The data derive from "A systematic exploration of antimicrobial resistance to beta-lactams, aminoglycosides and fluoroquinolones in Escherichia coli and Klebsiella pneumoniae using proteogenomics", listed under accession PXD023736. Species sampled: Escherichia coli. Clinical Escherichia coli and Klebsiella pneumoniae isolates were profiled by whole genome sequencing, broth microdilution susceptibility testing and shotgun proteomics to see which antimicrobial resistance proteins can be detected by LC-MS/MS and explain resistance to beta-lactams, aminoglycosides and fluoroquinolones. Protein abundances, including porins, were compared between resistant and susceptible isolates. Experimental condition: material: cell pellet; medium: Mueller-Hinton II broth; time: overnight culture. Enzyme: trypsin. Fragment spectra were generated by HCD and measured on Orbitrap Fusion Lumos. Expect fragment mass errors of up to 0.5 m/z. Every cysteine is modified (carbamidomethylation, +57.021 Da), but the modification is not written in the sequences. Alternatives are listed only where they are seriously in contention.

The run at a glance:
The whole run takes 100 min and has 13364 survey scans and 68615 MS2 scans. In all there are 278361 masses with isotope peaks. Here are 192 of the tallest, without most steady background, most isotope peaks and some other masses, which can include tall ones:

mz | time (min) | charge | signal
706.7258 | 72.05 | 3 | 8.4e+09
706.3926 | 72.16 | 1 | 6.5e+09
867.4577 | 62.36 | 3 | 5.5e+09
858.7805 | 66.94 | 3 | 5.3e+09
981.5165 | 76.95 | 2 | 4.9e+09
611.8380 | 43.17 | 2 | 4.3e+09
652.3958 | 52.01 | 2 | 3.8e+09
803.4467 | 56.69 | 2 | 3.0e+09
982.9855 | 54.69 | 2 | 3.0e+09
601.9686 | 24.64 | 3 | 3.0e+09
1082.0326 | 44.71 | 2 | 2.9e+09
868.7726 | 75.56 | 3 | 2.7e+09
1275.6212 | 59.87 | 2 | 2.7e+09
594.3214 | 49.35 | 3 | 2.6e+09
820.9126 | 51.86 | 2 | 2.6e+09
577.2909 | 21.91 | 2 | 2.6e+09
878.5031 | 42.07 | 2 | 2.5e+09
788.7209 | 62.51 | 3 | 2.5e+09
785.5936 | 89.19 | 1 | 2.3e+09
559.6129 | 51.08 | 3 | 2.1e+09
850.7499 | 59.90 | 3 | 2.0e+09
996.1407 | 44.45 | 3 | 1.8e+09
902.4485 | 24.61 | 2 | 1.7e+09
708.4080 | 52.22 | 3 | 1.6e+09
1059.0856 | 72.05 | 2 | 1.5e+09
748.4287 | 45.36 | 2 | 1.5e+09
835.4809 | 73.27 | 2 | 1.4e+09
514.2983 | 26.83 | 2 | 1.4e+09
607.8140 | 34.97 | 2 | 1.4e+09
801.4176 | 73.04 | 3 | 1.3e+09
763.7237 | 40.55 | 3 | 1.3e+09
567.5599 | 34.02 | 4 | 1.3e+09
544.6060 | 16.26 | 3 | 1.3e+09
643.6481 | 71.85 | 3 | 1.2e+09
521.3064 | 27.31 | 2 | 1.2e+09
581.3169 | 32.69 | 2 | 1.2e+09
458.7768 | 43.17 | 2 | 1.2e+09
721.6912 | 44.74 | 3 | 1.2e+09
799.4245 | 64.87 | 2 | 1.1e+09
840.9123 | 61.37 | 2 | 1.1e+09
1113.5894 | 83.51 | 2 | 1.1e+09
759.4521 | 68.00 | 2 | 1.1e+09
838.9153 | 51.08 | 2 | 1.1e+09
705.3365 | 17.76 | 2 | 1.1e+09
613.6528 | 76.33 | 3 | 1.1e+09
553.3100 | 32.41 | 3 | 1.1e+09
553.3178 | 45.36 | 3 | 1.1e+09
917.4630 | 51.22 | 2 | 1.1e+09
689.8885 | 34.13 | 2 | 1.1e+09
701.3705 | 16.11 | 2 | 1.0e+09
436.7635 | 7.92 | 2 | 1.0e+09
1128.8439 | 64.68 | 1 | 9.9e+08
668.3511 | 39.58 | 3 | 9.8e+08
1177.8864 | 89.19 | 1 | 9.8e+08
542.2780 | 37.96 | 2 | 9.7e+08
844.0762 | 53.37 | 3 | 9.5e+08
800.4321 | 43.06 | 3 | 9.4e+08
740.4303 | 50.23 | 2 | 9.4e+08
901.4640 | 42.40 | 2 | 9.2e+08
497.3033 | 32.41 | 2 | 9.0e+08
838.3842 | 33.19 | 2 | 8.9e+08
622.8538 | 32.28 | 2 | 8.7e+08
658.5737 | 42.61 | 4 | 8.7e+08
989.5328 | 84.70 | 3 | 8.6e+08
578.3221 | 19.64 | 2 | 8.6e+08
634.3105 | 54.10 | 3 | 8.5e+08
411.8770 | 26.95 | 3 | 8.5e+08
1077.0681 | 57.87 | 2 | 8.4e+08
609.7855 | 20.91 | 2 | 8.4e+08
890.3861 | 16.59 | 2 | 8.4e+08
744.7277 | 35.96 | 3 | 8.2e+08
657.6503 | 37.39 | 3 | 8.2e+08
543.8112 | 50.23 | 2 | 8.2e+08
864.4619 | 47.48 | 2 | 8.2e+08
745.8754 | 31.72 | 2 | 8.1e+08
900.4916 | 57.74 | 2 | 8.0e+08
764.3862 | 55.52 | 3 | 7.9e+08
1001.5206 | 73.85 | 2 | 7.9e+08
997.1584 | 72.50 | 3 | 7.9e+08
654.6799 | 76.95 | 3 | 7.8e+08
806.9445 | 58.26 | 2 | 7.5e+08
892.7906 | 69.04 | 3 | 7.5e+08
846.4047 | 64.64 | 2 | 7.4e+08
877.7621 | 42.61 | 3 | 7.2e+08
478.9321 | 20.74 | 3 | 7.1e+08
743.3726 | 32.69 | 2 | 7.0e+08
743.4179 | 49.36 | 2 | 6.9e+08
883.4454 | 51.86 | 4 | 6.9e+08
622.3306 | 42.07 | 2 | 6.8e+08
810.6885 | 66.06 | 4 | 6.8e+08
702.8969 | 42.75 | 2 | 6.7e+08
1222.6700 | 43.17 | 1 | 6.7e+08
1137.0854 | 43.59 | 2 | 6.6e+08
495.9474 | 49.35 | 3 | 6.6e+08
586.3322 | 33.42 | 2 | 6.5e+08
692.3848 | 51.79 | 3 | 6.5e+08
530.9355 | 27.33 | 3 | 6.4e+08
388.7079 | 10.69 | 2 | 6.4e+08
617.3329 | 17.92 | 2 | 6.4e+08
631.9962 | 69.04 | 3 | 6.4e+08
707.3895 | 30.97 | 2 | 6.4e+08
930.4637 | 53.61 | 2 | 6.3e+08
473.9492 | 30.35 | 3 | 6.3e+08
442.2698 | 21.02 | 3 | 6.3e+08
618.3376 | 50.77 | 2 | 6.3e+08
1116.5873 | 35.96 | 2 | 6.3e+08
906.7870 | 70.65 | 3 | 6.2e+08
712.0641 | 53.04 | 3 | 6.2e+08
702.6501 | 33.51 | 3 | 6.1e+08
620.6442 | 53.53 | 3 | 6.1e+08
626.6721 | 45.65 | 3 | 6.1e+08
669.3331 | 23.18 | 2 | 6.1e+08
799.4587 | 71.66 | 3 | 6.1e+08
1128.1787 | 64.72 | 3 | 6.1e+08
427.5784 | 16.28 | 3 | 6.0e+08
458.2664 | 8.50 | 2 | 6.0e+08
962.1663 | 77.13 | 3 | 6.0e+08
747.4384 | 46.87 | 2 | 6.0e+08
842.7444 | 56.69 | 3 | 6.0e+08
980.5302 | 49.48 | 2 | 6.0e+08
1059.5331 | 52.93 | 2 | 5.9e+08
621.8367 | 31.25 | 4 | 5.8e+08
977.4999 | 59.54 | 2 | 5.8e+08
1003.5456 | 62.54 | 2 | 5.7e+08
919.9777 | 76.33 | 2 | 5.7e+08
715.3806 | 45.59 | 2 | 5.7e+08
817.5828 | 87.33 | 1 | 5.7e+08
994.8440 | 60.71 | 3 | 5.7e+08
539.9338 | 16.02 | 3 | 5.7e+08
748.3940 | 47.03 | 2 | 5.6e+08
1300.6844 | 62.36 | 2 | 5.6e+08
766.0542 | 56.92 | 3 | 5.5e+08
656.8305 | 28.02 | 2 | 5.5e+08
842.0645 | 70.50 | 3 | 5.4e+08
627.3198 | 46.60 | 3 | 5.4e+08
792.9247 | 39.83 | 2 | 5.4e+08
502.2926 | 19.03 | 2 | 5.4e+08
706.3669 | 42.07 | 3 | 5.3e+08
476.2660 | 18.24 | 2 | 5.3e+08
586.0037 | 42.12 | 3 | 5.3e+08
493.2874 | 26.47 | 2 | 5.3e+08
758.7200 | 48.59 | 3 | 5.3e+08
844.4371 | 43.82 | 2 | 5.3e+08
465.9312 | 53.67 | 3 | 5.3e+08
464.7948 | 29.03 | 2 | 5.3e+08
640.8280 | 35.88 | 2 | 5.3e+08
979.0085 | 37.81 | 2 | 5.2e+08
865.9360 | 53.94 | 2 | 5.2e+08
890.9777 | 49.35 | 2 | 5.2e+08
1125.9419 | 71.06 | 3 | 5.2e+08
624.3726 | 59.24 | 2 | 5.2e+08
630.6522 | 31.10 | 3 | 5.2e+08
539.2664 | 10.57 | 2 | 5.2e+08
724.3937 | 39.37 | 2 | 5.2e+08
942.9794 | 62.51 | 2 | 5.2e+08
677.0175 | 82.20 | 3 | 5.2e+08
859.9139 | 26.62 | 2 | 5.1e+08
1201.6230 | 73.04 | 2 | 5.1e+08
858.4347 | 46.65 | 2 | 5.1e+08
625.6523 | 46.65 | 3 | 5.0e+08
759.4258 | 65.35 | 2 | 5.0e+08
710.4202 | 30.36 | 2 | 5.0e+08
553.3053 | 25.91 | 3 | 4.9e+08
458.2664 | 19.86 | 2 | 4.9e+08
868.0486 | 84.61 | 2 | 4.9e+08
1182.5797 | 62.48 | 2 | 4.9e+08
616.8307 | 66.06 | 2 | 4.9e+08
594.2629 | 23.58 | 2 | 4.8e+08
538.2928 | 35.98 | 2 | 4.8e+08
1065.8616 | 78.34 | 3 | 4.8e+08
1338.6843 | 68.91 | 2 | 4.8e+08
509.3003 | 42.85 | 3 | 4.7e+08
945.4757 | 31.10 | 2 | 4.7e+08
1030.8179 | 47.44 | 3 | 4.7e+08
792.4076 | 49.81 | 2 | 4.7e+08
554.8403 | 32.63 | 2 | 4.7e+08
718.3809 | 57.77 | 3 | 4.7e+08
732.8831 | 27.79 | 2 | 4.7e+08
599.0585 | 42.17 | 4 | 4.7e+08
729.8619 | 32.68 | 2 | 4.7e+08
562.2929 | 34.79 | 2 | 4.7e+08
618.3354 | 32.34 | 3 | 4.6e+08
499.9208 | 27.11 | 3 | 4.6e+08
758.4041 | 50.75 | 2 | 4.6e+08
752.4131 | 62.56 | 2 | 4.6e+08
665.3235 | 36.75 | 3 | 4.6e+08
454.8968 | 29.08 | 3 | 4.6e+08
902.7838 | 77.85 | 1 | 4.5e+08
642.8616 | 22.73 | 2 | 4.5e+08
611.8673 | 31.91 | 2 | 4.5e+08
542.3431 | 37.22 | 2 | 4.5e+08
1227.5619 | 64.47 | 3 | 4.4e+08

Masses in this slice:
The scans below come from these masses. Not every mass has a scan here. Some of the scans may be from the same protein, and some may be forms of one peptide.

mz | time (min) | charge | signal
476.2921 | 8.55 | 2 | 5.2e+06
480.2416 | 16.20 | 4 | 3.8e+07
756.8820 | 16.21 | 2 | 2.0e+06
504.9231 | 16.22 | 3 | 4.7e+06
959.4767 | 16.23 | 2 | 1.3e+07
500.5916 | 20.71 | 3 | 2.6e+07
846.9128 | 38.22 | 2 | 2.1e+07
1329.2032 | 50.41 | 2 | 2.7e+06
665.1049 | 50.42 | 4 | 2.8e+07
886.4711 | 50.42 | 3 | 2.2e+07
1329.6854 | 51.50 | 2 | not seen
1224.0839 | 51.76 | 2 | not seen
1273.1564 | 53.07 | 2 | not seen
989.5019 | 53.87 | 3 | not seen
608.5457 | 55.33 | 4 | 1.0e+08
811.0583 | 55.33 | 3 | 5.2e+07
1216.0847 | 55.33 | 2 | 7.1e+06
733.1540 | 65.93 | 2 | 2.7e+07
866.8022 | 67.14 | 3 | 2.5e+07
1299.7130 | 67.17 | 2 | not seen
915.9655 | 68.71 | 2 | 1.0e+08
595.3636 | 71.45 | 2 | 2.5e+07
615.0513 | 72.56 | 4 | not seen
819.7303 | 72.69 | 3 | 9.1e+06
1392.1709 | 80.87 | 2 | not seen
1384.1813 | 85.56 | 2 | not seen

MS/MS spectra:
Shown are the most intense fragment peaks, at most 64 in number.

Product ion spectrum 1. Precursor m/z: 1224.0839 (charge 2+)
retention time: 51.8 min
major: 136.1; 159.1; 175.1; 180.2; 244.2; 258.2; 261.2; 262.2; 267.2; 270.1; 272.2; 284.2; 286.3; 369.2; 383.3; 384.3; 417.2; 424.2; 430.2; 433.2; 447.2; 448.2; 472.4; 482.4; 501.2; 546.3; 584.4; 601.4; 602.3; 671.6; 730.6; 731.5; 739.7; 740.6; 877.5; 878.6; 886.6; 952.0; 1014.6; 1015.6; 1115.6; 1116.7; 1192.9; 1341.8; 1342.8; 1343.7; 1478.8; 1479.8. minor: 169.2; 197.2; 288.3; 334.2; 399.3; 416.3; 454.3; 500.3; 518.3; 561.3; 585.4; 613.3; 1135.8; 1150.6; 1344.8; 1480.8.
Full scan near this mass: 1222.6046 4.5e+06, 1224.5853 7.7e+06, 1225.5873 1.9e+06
Peak identities:
ion	m/z
y1+ +R	175.1
y2+ +L	288.3
y4+ +LA	472.4
y5+ +E	601.4
y7+ +FE	877.5
y8+ +H	1014.6
y9+ +T	1115.6
y11+ +PE	1341.8
y11++	671.6
y12+ +H	1478.8
b2+ +IM[+15.9949]	261.2
b3+ +W	447.2
b4+ +V	546.3
b9++	602.3
y2-H2O+	270.1
y4-H2O+	454.3
y5-NH3+	584.4
a4+	518.3
Y immonium	136.1
W immonium	159.1
b3+ iso1	448.2
y7+ iso1	878.6
y8+ iso1	1015.6
Top candidate: IM[+15.9949]WVMYEHPETHFEELALR [firm, 99%]
Source protein: Bifunctional aldehyde-alcohol dehydrogenase AdhE (adhE, P0A9Q8)

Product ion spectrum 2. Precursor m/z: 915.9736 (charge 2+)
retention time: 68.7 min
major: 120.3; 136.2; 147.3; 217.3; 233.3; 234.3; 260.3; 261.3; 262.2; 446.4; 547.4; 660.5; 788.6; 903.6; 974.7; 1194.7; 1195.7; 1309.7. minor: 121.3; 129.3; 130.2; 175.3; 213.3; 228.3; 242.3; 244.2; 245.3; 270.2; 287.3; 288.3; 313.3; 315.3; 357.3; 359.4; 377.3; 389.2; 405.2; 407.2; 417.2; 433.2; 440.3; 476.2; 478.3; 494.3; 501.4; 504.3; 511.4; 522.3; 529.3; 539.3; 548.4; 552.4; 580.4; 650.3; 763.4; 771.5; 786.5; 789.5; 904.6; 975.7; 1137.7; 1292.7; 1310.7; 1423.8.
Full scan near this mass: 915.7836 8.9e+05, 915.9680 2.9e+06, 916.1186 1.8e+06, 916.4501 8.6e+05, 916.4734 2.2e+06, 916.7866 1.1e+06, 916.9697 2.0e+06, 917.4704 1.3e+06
Peak identities:
ion	m/z
y1+ +K	147.3
y2+ +L	260.3
y3+ +V	359.4
y4+ +S	446.4
y5+ +T	547.4
y6+ +I	660.5
y7+ +Q	788.6
y8+ +D	903.6
y9+ +A	974.7
y10+ +Y	1137.7
y11+ +G	1194.7
y12+ +N[+0.9840]	1309.7
y13+ +N	1423.8
b2+ +FL	261.3
b4+ +FN	522.3
y1-H2O+	129.3
y2-H2O+	242.3
y5-H2O+	529.3
y7-NH3+	771.5
y12-NH3+	1292.7
b2-NH3+	244.2
b4-H2O+	504.3
a2+	233.3
a4+	494.3
Y immonium	136.2
y5+ iso1	548.4
y7+ iso1	789.5
y8+ iso1	904.6
y9+ iso1	975.7
y11+ iso1	1195.7
y12+ iso1	1310.7
Top candidate: FLFNN[+0.9840]GYADQITSVLK [firm, 98%]
Source protein: Bifunctional aldehyde-alcohol dehydrogenase AdhE (adhE, P0A9Q8)

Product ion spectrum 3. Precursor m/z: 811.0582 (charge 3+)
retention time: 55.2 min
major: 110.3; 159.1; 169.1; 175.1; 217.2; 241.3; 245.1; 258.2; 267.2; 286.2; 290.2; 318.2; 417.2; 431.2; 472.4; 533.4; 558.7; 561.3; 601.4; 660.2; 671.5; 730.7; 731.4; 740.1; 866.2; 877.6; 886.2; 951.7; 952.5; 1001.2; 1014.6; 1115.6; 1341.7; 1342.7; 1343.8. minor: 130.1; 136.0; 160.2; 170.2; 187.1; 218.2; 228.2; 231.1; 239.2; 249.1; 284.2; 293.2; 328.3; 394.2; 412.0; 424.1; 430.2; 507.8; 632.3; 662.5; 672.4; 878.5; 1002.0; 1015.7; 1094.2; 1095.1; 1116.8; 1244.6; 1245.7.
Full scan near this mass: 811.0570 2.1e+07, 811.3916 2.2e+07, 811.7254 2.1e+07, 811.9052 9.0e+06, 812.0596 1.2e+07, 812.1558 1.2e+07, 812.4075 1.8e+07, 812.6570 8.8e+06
Against scan 1, the neutral mass is about 16.00 Da lighter. The peaks in common include that scan's y1+, y4+, y5+, y7+, y8+, y9+, y11+ and y11++. Shifted by that mass: scan 1's b2+ to 245.1, b3+ to 431.2.
Peak identities:
ion	m/z
y1+ +R	175.1
y4+ +LAL	472.4
y5+ +E	601.4
y7+ +FE	877.6
y8+ +H	1014.6
y8++	507.8
y9+ +T	1115.6
y9++	558.7
y10+ +E	1244.6
y11+ +P	1341.7
y11++	671.5
y12++ +H	740.1
y14++ +YE	886.2
y15++ +M	951.7
y16++ +V	1001.2
y17++ +W	1094.2
b2+ +IM	245.1
b3+ +W	431.2
y11-H2O++	662.5
b2-NH3+	228.2
a2+	217.2
H immonium	110.3
Y immonium	136.0
W immonium	159.1
y7+ iso1	878.5
y8+ iso1	1015.7
y9+ iso1	1116.8
y11+ iso1	1342.7
Top candidate: IMWVMYEHPETHFEELALR [firm, 99%]
Source protein: Bifunctional aldehyde-alcohol dehydrogenase AdhE (adhE, P0A9Q8)

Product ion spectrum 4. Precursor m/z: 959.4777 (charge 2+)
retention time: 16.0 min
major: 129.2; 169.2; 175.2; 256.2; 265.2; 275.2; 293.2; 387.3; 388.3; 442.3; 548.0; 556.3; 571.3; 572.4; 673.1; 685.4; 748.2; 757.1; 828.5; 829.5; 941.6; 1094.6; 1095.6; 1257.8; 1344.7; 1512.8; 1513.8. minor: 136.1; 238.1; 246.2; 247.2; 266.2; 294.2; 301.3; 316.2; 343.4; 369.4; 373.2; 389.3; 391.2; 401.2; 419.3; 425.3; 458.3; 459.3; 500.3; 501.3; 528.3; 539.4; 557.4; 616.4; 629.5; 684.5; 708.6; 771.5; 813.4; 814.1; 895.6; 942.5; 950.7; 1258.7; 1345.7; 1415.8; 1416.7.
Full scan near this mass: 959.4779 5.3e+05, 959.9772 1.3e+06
Peak identities:
ion	m/z
y1+ +R	175.2
y2+ +A	246.2
y4+ +PV	442.3
y6+ +KN	684.5
y7+ +S	771.5
y8+ +G	828.5
y10+ +HE	1094.6
y10++	548.0
y11+ +Y	1257.8
y11++	629.5
y12+ +S	1344.7
y13+ +A	1415.8
y13++	708.6
y14+ +P	1512.8
y14++	757.1
y15++ +L	813.4
b2+ +EY	293.2
y4-NH3+	425.3
y5-NH3+	539.4
b2-H2O+	275.2
b3-H2O+	388.3
a2+	265.2
y5+ or b5-H2O+	556.3
y12++ or b12-H2O++	673.1
prec-H2O++	950.7
Y immonium	136.1
b3-H2O+ iso1	389.3
y8+ iso1	829.5
y10+ iso1	1095.6
y11+ iso1	1258.7
y13+ iso1	1416.7
y14+ iso1	1513.8
Top candidate: EYLPASYHEGSKNPVAR [firm, 99%]
Source protein: Bifunctional aldehyde-alcohol dehydrogenase AdhE (adhE, P0A9Q8)

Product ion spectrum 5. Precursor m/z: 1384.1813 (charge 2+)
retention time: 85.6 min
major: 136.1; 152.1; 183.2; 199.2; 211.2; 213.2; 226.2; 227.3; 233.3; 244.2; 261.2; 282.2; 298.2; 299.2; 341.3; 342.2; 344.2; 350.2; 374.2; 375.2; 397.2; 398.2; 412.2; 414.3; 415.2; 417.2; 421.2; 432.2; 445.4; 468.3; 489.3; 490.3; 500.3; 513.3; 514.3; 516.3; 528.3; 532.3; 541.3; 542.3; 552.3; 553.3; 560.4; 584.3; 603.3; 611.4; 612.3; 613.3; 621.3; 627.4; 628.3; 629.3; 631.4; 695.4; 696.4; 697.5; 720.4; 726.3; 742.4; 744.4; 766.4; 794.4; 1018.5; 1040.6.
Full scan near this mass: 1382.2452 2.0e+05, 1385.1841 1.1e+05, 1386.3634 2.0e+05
Peak identities:
ion	m/z
y2+ +PK	244.2
y3+ +M	375.2
y4+ +D	490.3
y5+ +M	621.3
y6+ +V	720.4
y9+ +ANL	1018.5
b2+ +YP	261.2
b3+ +L	374.2
b4+ +A	445.4
b5+ +D	560.4
b7+ +YA	794.4
y2-H2O+	226.2
y5-H2O+	603.3
a4+	417.2
a5+	532.3
a6+	695.4
a7+	766.4
Top candidate: YPLADYALTPDMAIVDANLVMDMPK [good, 90%]
Source protein: Bifunctional aldehyde-alcohol dehydrogenase AdhE (adhE, P0A9Q8)

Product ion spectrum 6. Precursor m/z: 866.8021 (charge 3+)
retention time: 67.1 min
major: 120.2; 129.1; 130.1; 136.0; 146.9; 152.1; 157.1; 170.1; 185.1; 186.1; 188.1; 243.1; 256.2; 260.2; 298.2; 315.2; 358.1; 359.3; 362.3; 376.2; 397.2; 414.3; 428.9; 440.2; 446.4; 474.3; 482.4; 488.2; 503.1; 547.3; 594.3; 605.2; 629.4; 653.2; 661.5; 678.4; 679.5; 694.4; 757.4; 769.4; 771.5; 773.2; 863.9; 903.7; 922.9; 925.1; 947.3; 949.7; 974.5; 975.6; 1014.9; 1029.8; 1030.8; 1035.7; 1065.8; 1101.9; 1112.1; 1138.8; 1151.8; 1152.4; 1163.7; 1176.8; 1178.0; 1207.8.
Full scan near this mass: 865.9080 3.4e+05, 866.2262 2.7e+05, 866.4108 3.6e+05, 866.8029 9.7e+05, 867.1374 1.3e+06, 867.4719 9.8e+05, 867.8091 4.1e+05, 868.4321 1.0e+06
Compared with scan 2, the neutral mass is about 767.45 Da heavier. The peaks in common include scan 2's y1+, y2+, y3+, y4+, y5+, y8+ and y9+.
Peak identities:
ion	m/z
y1+ +K	146.9
y2+ +L	260.2
y3+ +V	359.3
y4+ +S	446.4
y5+ +T	547.3
y8+ +DQI	903.7
y9+ +A	974.5
y19++	1101.9
y21++ +IV	1207.8
b2+ +AL	185.1
b3+ +I	298.2
b4+ +V	397.2
b7+ +TDR	769.4
b10+ +FLF	1176.8
y1-H2O+	129.1
a2+	157.1
F immonium	120.2
Y immonium	136.0
y9+ iso1	975.6
Top candidate: ALIVTDRFLFNNGYADQITSVLK [firm, 99%]
Source protein: Bifunctional aldehyde-alcohol dehydrogenase AdhE (adhE, P0A9Q8)

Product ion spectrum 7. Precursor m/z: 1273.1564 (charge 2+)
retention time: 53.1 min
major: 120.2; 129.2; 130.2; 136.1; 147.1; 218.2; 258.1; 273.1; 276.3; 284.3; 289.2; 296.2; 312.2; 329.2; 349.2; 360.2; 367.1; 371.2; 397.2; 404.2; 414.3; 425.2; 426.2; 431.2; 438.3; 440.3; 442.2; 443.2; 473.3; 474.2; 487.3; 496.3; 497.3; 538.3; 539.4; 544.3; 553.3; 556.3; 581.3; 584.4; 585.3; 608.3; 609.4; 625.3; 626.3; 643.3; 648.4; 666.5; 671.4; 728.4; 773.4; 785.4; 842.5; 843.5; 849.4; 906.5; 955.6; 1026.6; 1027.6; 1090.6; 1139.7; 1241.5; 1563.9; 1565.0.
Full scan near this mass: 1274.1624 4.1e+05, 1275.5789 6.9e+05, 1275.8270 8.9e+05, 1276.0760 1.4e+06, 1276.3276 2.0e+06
Peak identities:
ion	m/z
y1+ +K	147.1
y2+ +A	218.2
y3+ +A	289.2
y4+ +D	404.2
y6+ +PM[+15.9949]	648.4
y9+ +GGS	849.4
y10+ +G	906.5
y12+ +AL	1090.6
b2+ +GA	129.2
b3+ +E	258.1
b4+ +L	371.2
b5+ +A	442.2
b6+ +N	556.3
b7+ +S	643.3
b14++	728.4
b6-H2O+	538.3
b7-H2O+	625.3
b7-NH3+	626.3
b8-NH3+	773.4
a5+	414.3
F immonium	120.2
Top candidate: GAELANSFKPDVIIALGGGSPM[+15.9949]DAAK [firm, 99%]
Source protein: Bifunctional aldehyde-alcohol dehydrogenase AdhE (adhE, P0A9Q8)

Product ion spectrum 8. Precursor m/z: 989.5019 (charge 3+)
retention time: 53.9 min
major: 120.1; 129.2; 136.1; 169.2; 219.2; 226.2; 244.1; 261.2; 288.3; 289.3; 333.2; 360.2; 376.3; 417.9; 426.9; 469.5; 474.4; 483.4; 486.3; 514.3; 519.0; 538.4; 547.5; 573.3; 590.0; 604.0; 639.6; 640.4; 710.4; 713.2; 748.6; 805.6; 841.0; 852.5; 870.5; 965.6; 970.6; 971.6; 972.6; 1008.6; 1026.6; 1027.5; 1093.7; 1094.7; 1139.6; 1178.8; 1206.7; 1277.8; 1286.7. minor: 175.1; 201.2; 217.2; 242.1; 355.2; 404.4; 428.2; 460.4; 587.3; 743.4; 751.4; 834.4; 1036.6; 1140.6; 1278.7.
Peak identities:
ion	m/z
y3+ +AHK	355.2
y4+ +M	486.3
y5+ +S	573.3
y6+ +H	710.4
y7+ +C	870.5
y9+ +GV	1026.6
y10+ +L	1139.6
y11+ +F	1286.7
b7+	751.4
b7++	376.3
b8+ +T	852.5
b8++	426.9
b9+ +I	965.6
b9++	483.4
b10+ +A	1036.6
b10++	519.0
b11+ +G	1093.7
b11++	547.5
b12+ +I	1206.7
b12++	604.0
b13+ +A	1277.8
b13++	639.6
b14++ +F	713.2
b15++ +A	748.6
b16++ +N	805.6
b17++ +A	841.0
y1-H2O+	129.2
b8-H2O+	834.4
F immonium	120.1
y9+ iso1	1027.5
b11+ iso1	1094.7
y10+ iso1	1140.6
b13+ iso1	1278.7
Top candidate: ERVHSAATIAGIAFANAFLGVCHSMAHK [firm, 98%]
Source protein: Bifunctional aldehyde-alcohol dehydrogenase AdhE (adhE, P0A9Q8)

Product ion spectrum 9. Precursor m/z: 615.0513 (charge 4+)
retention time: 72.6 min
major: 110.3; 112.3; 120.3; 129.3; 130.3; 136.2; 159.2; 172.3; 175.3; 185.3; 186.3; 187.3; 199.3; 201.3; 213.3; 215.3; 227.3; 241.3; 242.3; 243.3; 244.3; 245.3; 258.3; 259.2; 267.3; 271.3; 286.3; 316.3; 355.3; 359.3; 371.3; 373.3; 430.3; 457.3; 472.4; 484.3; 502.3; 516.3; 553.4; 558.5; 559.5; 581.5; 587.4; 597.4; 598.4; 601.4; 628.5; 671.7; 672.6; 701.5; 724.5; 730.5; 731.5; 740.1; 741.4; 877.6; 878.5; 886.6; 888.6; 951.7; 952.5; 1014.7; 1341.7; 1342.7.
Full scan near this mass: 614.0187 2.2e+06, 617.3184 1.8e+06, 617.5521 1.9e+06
Compared with scan 3, the neutral mass is about 26.02 Da heavier. The peaks in common include scan 3's y5+, y7+, y8+, y9++, y11+, y11++, y12++ and y15++. Shifted by that mass: that scan's b2+ to 271.3, b3+ to 457.3.
Peak identities:
ion	m/z
y1+ +R	175.3
y3+ +AL	359.3
y4+ +L	472.4
y5+ +E	601.4
y6+ +E	730.5
y7+ +F	877.6
y8+ +H	1014.7
y9++ +T	558.5
y11+ +PE	1341.7
y11++	671.7
y12++ +H	740.1
y15++ +MYE	951.7
b2+ +[+26.0157]-IM	271.3
b3+ +W	457.3
a2+	243.3
F immonium	120.3
Y immonium	136.2
W immonium	159.2
y6+ iso1	731.5
y7+ iso1	878.5
Top candidate: [+26.0157]-IMWVMYEHPETHFEELALR [fair, 80%]
Source protein: Bifunctional aldehyde-alcohol dehydrogenase AdhE (adhE, P0A9Q8), if the peptide is right

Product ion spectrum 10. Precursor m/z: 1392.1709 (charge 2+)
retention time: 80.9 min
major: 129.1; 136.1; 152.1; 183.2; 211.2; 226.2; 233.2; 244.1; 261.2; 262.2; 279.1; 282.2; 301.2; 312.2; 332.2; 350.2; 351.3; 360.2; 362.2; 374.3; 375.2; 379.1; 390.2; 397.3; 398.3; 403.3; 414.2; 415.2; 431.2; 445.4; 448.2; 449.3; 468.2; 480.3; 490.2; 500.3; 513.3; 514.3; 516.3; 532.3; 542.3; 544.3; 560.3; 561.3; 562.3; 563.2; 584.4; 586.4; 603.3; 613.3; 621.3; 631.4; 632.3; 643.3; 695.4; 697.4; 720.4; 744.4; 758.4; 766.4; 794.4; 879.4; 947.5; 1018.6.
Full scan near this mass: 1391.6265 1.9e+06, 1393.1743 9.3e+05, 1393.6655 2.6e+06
Compared with scan 5, this peptide measures about 15.98 Da heavier. The peaks in common include scan 5's b5+, b7+, y2+, y3+, y4+, y5+, y6+ and y9+.
Peak identities:
ion	m/z
y2+ +PK	244.1
y3+ +M	375.2
y4+ +D	490.2
y5+ +M	621.3
y6+ +V	720.4
y8+ +NL	947.5
y9+ +A	1018.6
b2+ +YP	261.2
b3+ +L	374.3
b4+ +A	445.4
b5+ +D	560.3
b7+ +YA	794.4
y1-H2O+	129.1
y2-H2O+	226.2
y5-H2O+	603.3
b5-H2O+	542.3
a2+	233.2
a5+	532.3
a6+	695.4
a7+	766.4
a8+ or y16-H2O++	879.4
b5+ iso1	561.3
Top candidate: YPLADYALTPDM[+15.9949]AIVDANLVMDMPK [firm, 98%]
Source protein: Bifunctional aldehyde-alcohol dehydrogenase AdhE (adhE, P0A9Q8)

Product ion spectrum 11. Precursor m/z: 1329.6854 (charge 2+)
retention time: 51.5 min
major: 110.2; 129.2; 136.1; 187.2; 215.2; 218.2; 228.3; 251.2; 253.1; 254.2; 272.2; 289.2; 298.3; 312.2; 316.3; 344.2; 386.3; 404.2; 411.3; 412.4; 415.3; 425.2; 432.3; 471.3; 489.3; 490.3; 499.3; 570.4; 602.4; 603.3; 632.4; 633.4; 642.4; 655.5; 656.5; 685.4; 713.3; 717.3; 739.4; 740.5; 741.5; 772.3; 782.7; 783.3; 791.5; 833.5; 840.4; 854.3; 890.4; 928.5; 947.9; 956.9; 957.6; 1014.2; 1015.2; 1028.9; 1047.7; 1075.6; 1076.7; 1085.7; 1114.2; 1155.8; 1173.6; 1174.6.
Against scan 7, the neutral mass is about 113.06 Da heavier. Recurring here: that scan's y2+, y3+ and y4+.
Peak identities:
ion	m/z
y2+ +AK	218.2
y3+ +A	289.2
y4+ +D	404.2
y6+ +PM	632.4
y9+ +GGS	833.5
y10+ +G	890.4
b4+	386.3
b5+ +L	499.3
b6+ +A	570.4
b7+ +N[+0.9840]	685.4
b8+ +S	772.3
b10+ +FK	1047.7
b21++	1014.2
y1-H2O+	129.2
a5+	471.3
y6+ iso1	633.4
Top candidate: KGAELAN[+0.9840]SFKPDVIIALGGGSPMDAAK [good, 90%]
Source protein: Bifunctional aldehyde-alcohol dehydrogenase AdhE (adhE, P0A9Q8)

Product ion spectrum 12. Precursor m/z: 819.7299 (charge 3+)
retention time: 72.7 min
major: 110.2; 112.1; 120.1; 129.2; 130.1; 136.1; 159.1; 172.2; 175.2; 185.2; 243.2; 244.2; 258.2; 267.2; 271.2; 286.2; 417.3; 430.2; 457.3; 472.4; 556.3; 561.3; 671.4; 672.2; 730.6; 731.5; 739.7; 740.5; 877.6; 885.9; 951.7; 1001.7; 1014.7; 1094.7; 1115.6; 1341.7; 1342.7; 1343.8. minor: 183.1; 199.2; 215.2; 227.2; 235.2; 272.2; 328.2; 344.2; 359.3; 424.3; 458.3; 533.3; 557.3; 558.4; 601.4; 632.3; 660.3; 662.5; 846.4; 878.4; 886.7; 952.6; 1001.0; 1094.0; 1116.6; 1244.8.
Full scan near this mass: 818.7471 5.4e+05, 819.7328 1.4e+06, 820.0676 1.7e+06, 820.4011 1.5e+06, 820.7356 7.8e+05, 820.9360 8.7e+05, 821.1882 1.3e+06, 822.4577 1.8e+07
Relative to scan 3, the neutral mass is about 26.02 Da heavier. The peaks in common include that scan's y10+, y11+, y11++, y12++, y14++, y15++, y16++ and y17++. Moved by the same mass: that scan's b2+ to 271.2, b3+ to 457.3.
Peak identities:
ion	m/z
y1+ +R	175.2
y3+ +AL	359.3
y4+ +L	472.4
y5+ +E	601.4
y7+ +FE	877.6
y8+ +H	1014.7
y9+ +T	1115.6
y10+ +E	1244.8
y11+ +P	1341.7
y11++	671.4
y12++ +H	739.7
y14++ +YE	885.9
y15++ +M	951.7
y16++ +V	1001.0
y17++ +W	1094.0
b2+ +[+26.0157]-IM	271.2
b3+ +W	457.3
b4+ +V	556.3
b5++ +M	344.2
y11-H2O++	662.5
a1+	112.1
a2+	243.2
H immonium	110.2
F immonium	120.1
Y immonium	136.1
W immonium	159.1
y7+ iso1	878.4
y11+ iso1	1342.7
Top candidate: [+26.0157]-IMWVMYEHPETHFEELALR [good, 85%]
Source protein: Bifunctional aldehyde-alcohol dehydrogenase AdhE (adhE, P0A9Q8)

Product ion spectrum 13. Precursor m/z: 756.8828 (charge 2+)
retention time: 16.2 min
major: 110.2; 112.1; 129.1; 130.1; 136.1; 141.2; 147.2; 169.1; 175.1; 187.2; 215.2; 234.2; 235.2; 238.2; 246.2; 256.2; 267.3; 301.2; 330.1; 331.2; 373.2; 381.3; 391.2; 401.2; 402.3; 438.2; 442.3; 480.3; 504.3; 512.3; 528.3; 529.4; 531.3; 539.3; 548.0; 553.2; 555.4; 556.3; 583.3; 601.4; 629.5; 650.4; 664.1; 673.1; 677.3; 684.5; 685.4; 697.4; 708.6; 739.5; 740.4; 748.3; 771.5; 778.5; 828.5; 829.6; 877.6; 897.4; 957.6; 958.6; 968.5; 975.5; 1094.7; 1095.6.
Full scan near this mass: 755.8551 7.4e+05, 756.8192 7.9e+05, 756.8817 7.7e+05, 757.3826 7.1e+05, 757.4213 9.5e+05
Relative to scan 4, this peptide measures about 405.19 Da lighter. The two peak together, so the shorter may have broken off the longer in the ion source. Recurring here: that scan's y4+, y6+, y7+, y8+, y10+, y10++, y11++ and y13++.
Peak identities:
ion	m/z
y1+ +R	175.1
y2+ +A	246.2
y4+ +PV	442.3
y6+ +KN	684.5
y7+ +S	771.5
y8+ +G	828.5
y9+ +E	957.6
y10+ +H	1094.7
y10++	548.0
y11++ +Y	629.5
y12++ +S	673.1
y13++ +A	708.6
b2+ +PA	169.1
b3+ +S	256.2
b6+ +YHE	685.4
b3-H2O+	238.2
b4-H2O+	401.2
a2+	141.2
a4+	391.2
a5+	528.3
y5+ or b5+	556.3
H immonium	110.2
Y immonium	136.1
y8+ iso1	829.6
y9+ iso1	958.6
y10+ iso1	1095.6
Top candidate: PASYHEGSKNPVAR [firm, 99%]
Source protein: Bifunctional aldehyde-alcohol dehydrogenase AdhE (adhE, P0A9Q8)

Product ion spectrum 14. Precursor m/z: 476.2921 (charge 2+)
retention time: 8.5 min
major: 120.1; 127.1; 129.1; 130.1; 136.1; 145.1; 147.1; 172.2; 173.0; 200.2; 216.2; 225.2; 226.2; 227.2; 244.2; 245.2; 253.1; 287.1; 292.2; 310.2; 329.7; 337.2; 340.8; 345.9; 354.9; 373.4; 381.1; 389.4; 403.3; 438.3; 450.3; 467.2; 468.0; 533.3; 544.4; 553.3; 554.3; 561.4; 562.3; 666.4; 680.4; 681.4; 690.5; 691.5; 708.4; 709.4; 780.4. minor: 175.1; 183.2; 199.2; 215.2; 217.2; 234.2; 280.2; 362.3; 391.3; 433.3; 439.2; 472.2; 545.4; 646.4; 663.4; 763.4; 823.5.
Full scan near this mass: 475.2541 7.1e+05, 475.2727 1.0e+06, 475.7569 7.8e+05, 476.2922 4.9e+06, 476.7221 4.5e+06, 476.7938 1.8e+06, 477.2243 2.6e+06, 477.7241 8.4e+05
Peak identities:
ion	m/z
y1+ +K	147.1
y2+ +P	244.2
y3+ +F	391.3
b3+ +RIY	433.3
b4+ +K	561.4
b5+ +F	708.4
y2-H2O+	226.2
b2-NH3+	253.1
b4-NH3+	544.4
b5-H2O+	690.5
a1+	129.1
prec-H2O++	467.2
F immonium	120.1
Y immonium	136.1
b4+ iso1	562.3
b5-H2O+ iso1	691.5
b5+ iso1	709.4
Top candidate: RIYKFPK [good, 95%]
Source protein: Bifunctional aldehyde-alcohol dehydrogenase AdhE (adhE, P0A9Q8)

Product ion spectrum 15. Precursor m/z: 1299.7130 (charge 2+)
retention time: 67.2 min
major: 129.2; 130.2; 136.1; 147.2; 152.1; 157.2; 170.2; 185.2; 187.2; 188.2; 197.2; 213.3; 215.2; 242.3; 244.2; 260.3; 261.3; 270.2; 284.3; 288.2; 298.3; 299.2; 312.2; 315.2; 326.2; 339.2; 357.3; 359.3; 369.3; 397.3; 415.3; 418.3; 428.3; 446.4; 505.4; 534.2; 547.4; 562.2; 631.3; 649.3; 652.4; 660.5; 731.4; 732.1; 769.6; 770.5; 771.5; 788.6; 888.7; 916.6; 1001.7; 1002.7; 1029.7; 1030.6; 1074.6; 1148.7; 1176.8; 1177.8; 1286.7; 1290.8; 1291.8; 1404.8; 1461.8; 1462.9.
Same neutral mass as scan 6, at another charge and at about the same time. Shared peaks include scan 6's b4+, b7+, b10+, y1+, y2+, y3+, y4+ and y5+.
Peak identities:
ion	m/z
y1+ +K	147.2
y2+ +L	260.3
y3+ +V	359.3
y4+ +S	446.4
y5+ +T	547.4
y6+ +I	660.5
y7+ +Q	788.6
b2+ +AL	185.2
b3+ +I	298.3
b4+ +V	397.3
b7+ +TDR	769.6
b8+ +F	916.6
b9+ +L	1029.7
b10+ +F	1176.8
b12+ +NN	1404.8
b13+ +G	1461.8
b13++	731.4
y1-H2O+	129.2
y2-H2O+	242.3
y4-H2O+	428.3
a2+	157.2
a3+	270.2
a4+	369.3
a8+	888.7
a9+	1001.7
a10+	1148.7
Y immonium	136.1
b9+ iso1	1030.6
b10+ iso1	1177.8
b13+ iso1	1462.9
Top candidate: ALIVTDRFLFNNGYADQITSVLK [good, 90%]
Source protein: Bifunctional aldehyde-alcohol dehydrogenase AdhE (adhE, P0A9Q8)

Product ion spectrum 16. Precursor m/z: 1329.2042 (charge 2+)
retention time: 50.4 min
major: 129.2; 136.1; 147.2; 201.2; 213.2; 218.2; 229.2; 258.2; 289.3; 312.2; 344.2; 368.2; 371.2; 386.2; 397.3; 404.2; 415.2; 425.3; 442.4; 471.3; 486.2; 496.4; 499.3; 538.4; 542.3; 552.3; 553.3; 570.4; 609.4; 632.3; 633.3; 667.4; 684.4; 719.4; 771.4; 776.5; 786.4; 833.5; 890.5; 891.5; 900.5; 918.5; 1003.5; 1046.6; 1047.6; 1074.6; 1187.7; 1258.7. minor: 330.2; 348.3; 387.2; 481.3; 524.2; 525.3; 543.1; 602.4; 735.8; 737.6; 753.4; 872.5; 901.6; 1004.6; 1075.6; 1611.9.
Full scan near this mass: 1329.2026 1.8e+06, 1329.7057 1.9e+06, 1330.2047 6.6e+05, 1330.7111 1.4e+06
Relative to scan 11, this peptide measures about 0.96 Da lighter. Shared peaks include that scan's b5+, b6+, y2+, y3+, y4+, y6+, y9+ and y10+.
Peak identities:
ion	m/z
y1+ +K	147.2
y2+ +A	218.2
y3+ +A	289.3
y4+ +D	404.2
y6+ +PM	632.3
y7+ +S	719.4
y8+ +G	776.5
y9+ +G	833.5
y10+ +G	890.5
y11+ +L	1003.5
y12+ +A	1074.6
y13+ +I	1187.7
y17+	1611.9
b4+	386.2
b5+ +L	499.3
b6+ +A	570.4
b7+ +N	684.4
b8+ +S	771.4
b9+ +F	918.5
b10+ +K	1046.6
b12+ +PD	1258.7
y1-H2O+	129.2
y2-NH3+	201.2
y10-H2O+	872.5
b4-H2O+	368.2
b5-H2O+	481.3
b6-H2O+	552.3
b6-NH3+	553.3
b7-NH3+	667.4
b8-H2O+	753.4
b9-H2O+	900.5
a3+	229.2
a5+	471.3
a6+	542.3
y6+ iso1	633.3
y10+ iso1	891.5
b9-H2O+ iso1	901.6
y11+ iso1	1004.6
b10+ iso1	1047.6
y12+ iso1	1075.6
Top candidate: KGAELANSFKPDVIIALGGGSPMDAAK [firm, 99%]
Source protein: Bifunctional aldehyde-alcohol dehydrogenase AdhE (adhE, P0A9Q8)

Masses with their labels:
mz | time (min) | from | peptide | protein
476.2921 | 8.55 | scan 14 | RIYKFPK | adhE
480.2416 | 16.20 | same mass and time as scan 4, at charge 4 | EYLPASYHEGSKNPVAR | adhE
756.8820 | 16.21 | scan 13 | PASYHEGSKNPVAR | adhE
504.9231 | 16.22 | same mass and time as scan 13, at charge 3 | PASYHEGSKNPVAR | adhE
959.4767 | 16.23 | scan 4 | EYLPASYHEGSKNPVAR | adhE
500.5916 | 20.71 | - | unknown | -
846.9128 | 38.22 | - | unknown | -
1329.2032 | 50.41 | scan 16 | KGAELANSFKPDVIIALGGGSPMDAAK | adhE
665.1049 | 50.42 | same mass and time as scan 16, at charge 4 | KGAELANSFKPDVIIALGGGSPMDAAK | adhE
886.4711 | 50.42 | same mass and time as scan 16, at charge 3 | KGAELANSFKPDVIIALGGGSPMDAAK | adhE
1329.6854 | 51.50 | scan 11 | KGAELAN[+0.9840]SFKPDVIIALGGGSPMDAAK | adhE
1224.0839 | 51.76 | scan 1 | IM[+15.9949]WVMYEHPETHFEELALR | adhE
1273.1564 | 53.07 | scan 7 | GAELANSFKPDVIIALGGGSPM[+15.9949]DAAK | adhE
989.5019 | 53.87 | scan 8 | ERVHSAATIAGIAFANAFLGVCHSMAHK | adhE
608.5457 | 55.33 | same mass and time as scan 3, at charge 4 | IMWVMYEHPETHFEELALR | adhE
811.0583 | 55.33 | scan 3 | IMWVMYEHPETHFEELALR | adhE
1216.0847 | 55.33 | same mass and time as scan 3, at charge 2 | IMWVMYEHPETHFEELALR | adhE
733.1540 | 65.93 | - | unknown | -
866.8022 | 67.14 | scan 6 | ALIVTDRFLFNNGYADQITSVLK | adhE
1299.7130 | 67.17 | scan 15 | ALIVTDRFLFNNGYADQITSVLK | adhE
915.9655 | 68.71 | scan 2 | FLFNN[+0.9840]GYADQITSVLK | adhE
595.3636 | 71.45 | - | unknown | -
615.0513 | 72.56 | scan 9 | [+26.0157]-IMWVMYEHPETHFEELALR (uncertain) | adhE, if the peptide is right
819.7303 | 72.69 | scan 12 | [+26.0157]-IMWVMYEHPETHFEELALR | adhE
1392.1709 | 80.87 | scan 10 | YPLADYALTPDM[+15.9949]AIVDANLVMDMPK | adhE
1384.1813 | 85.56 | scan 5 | YPLADYALTPDMAIVDANLVMDMPK | adhE

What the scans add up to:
- Scans 1, 2, 3, 4, 5, 6, 7, 8, 10, 11, 12, 13, 14, 15 and 16: 10 peptides of Bifunctional aldehyde-alcohol dehydrogenase AdhE (adhE, P0A9Q8). These scans cover residues 482-504, 527-572, 579-585, 620-644 and 684-728 of its 891 residues. Scan 9 may belong here too.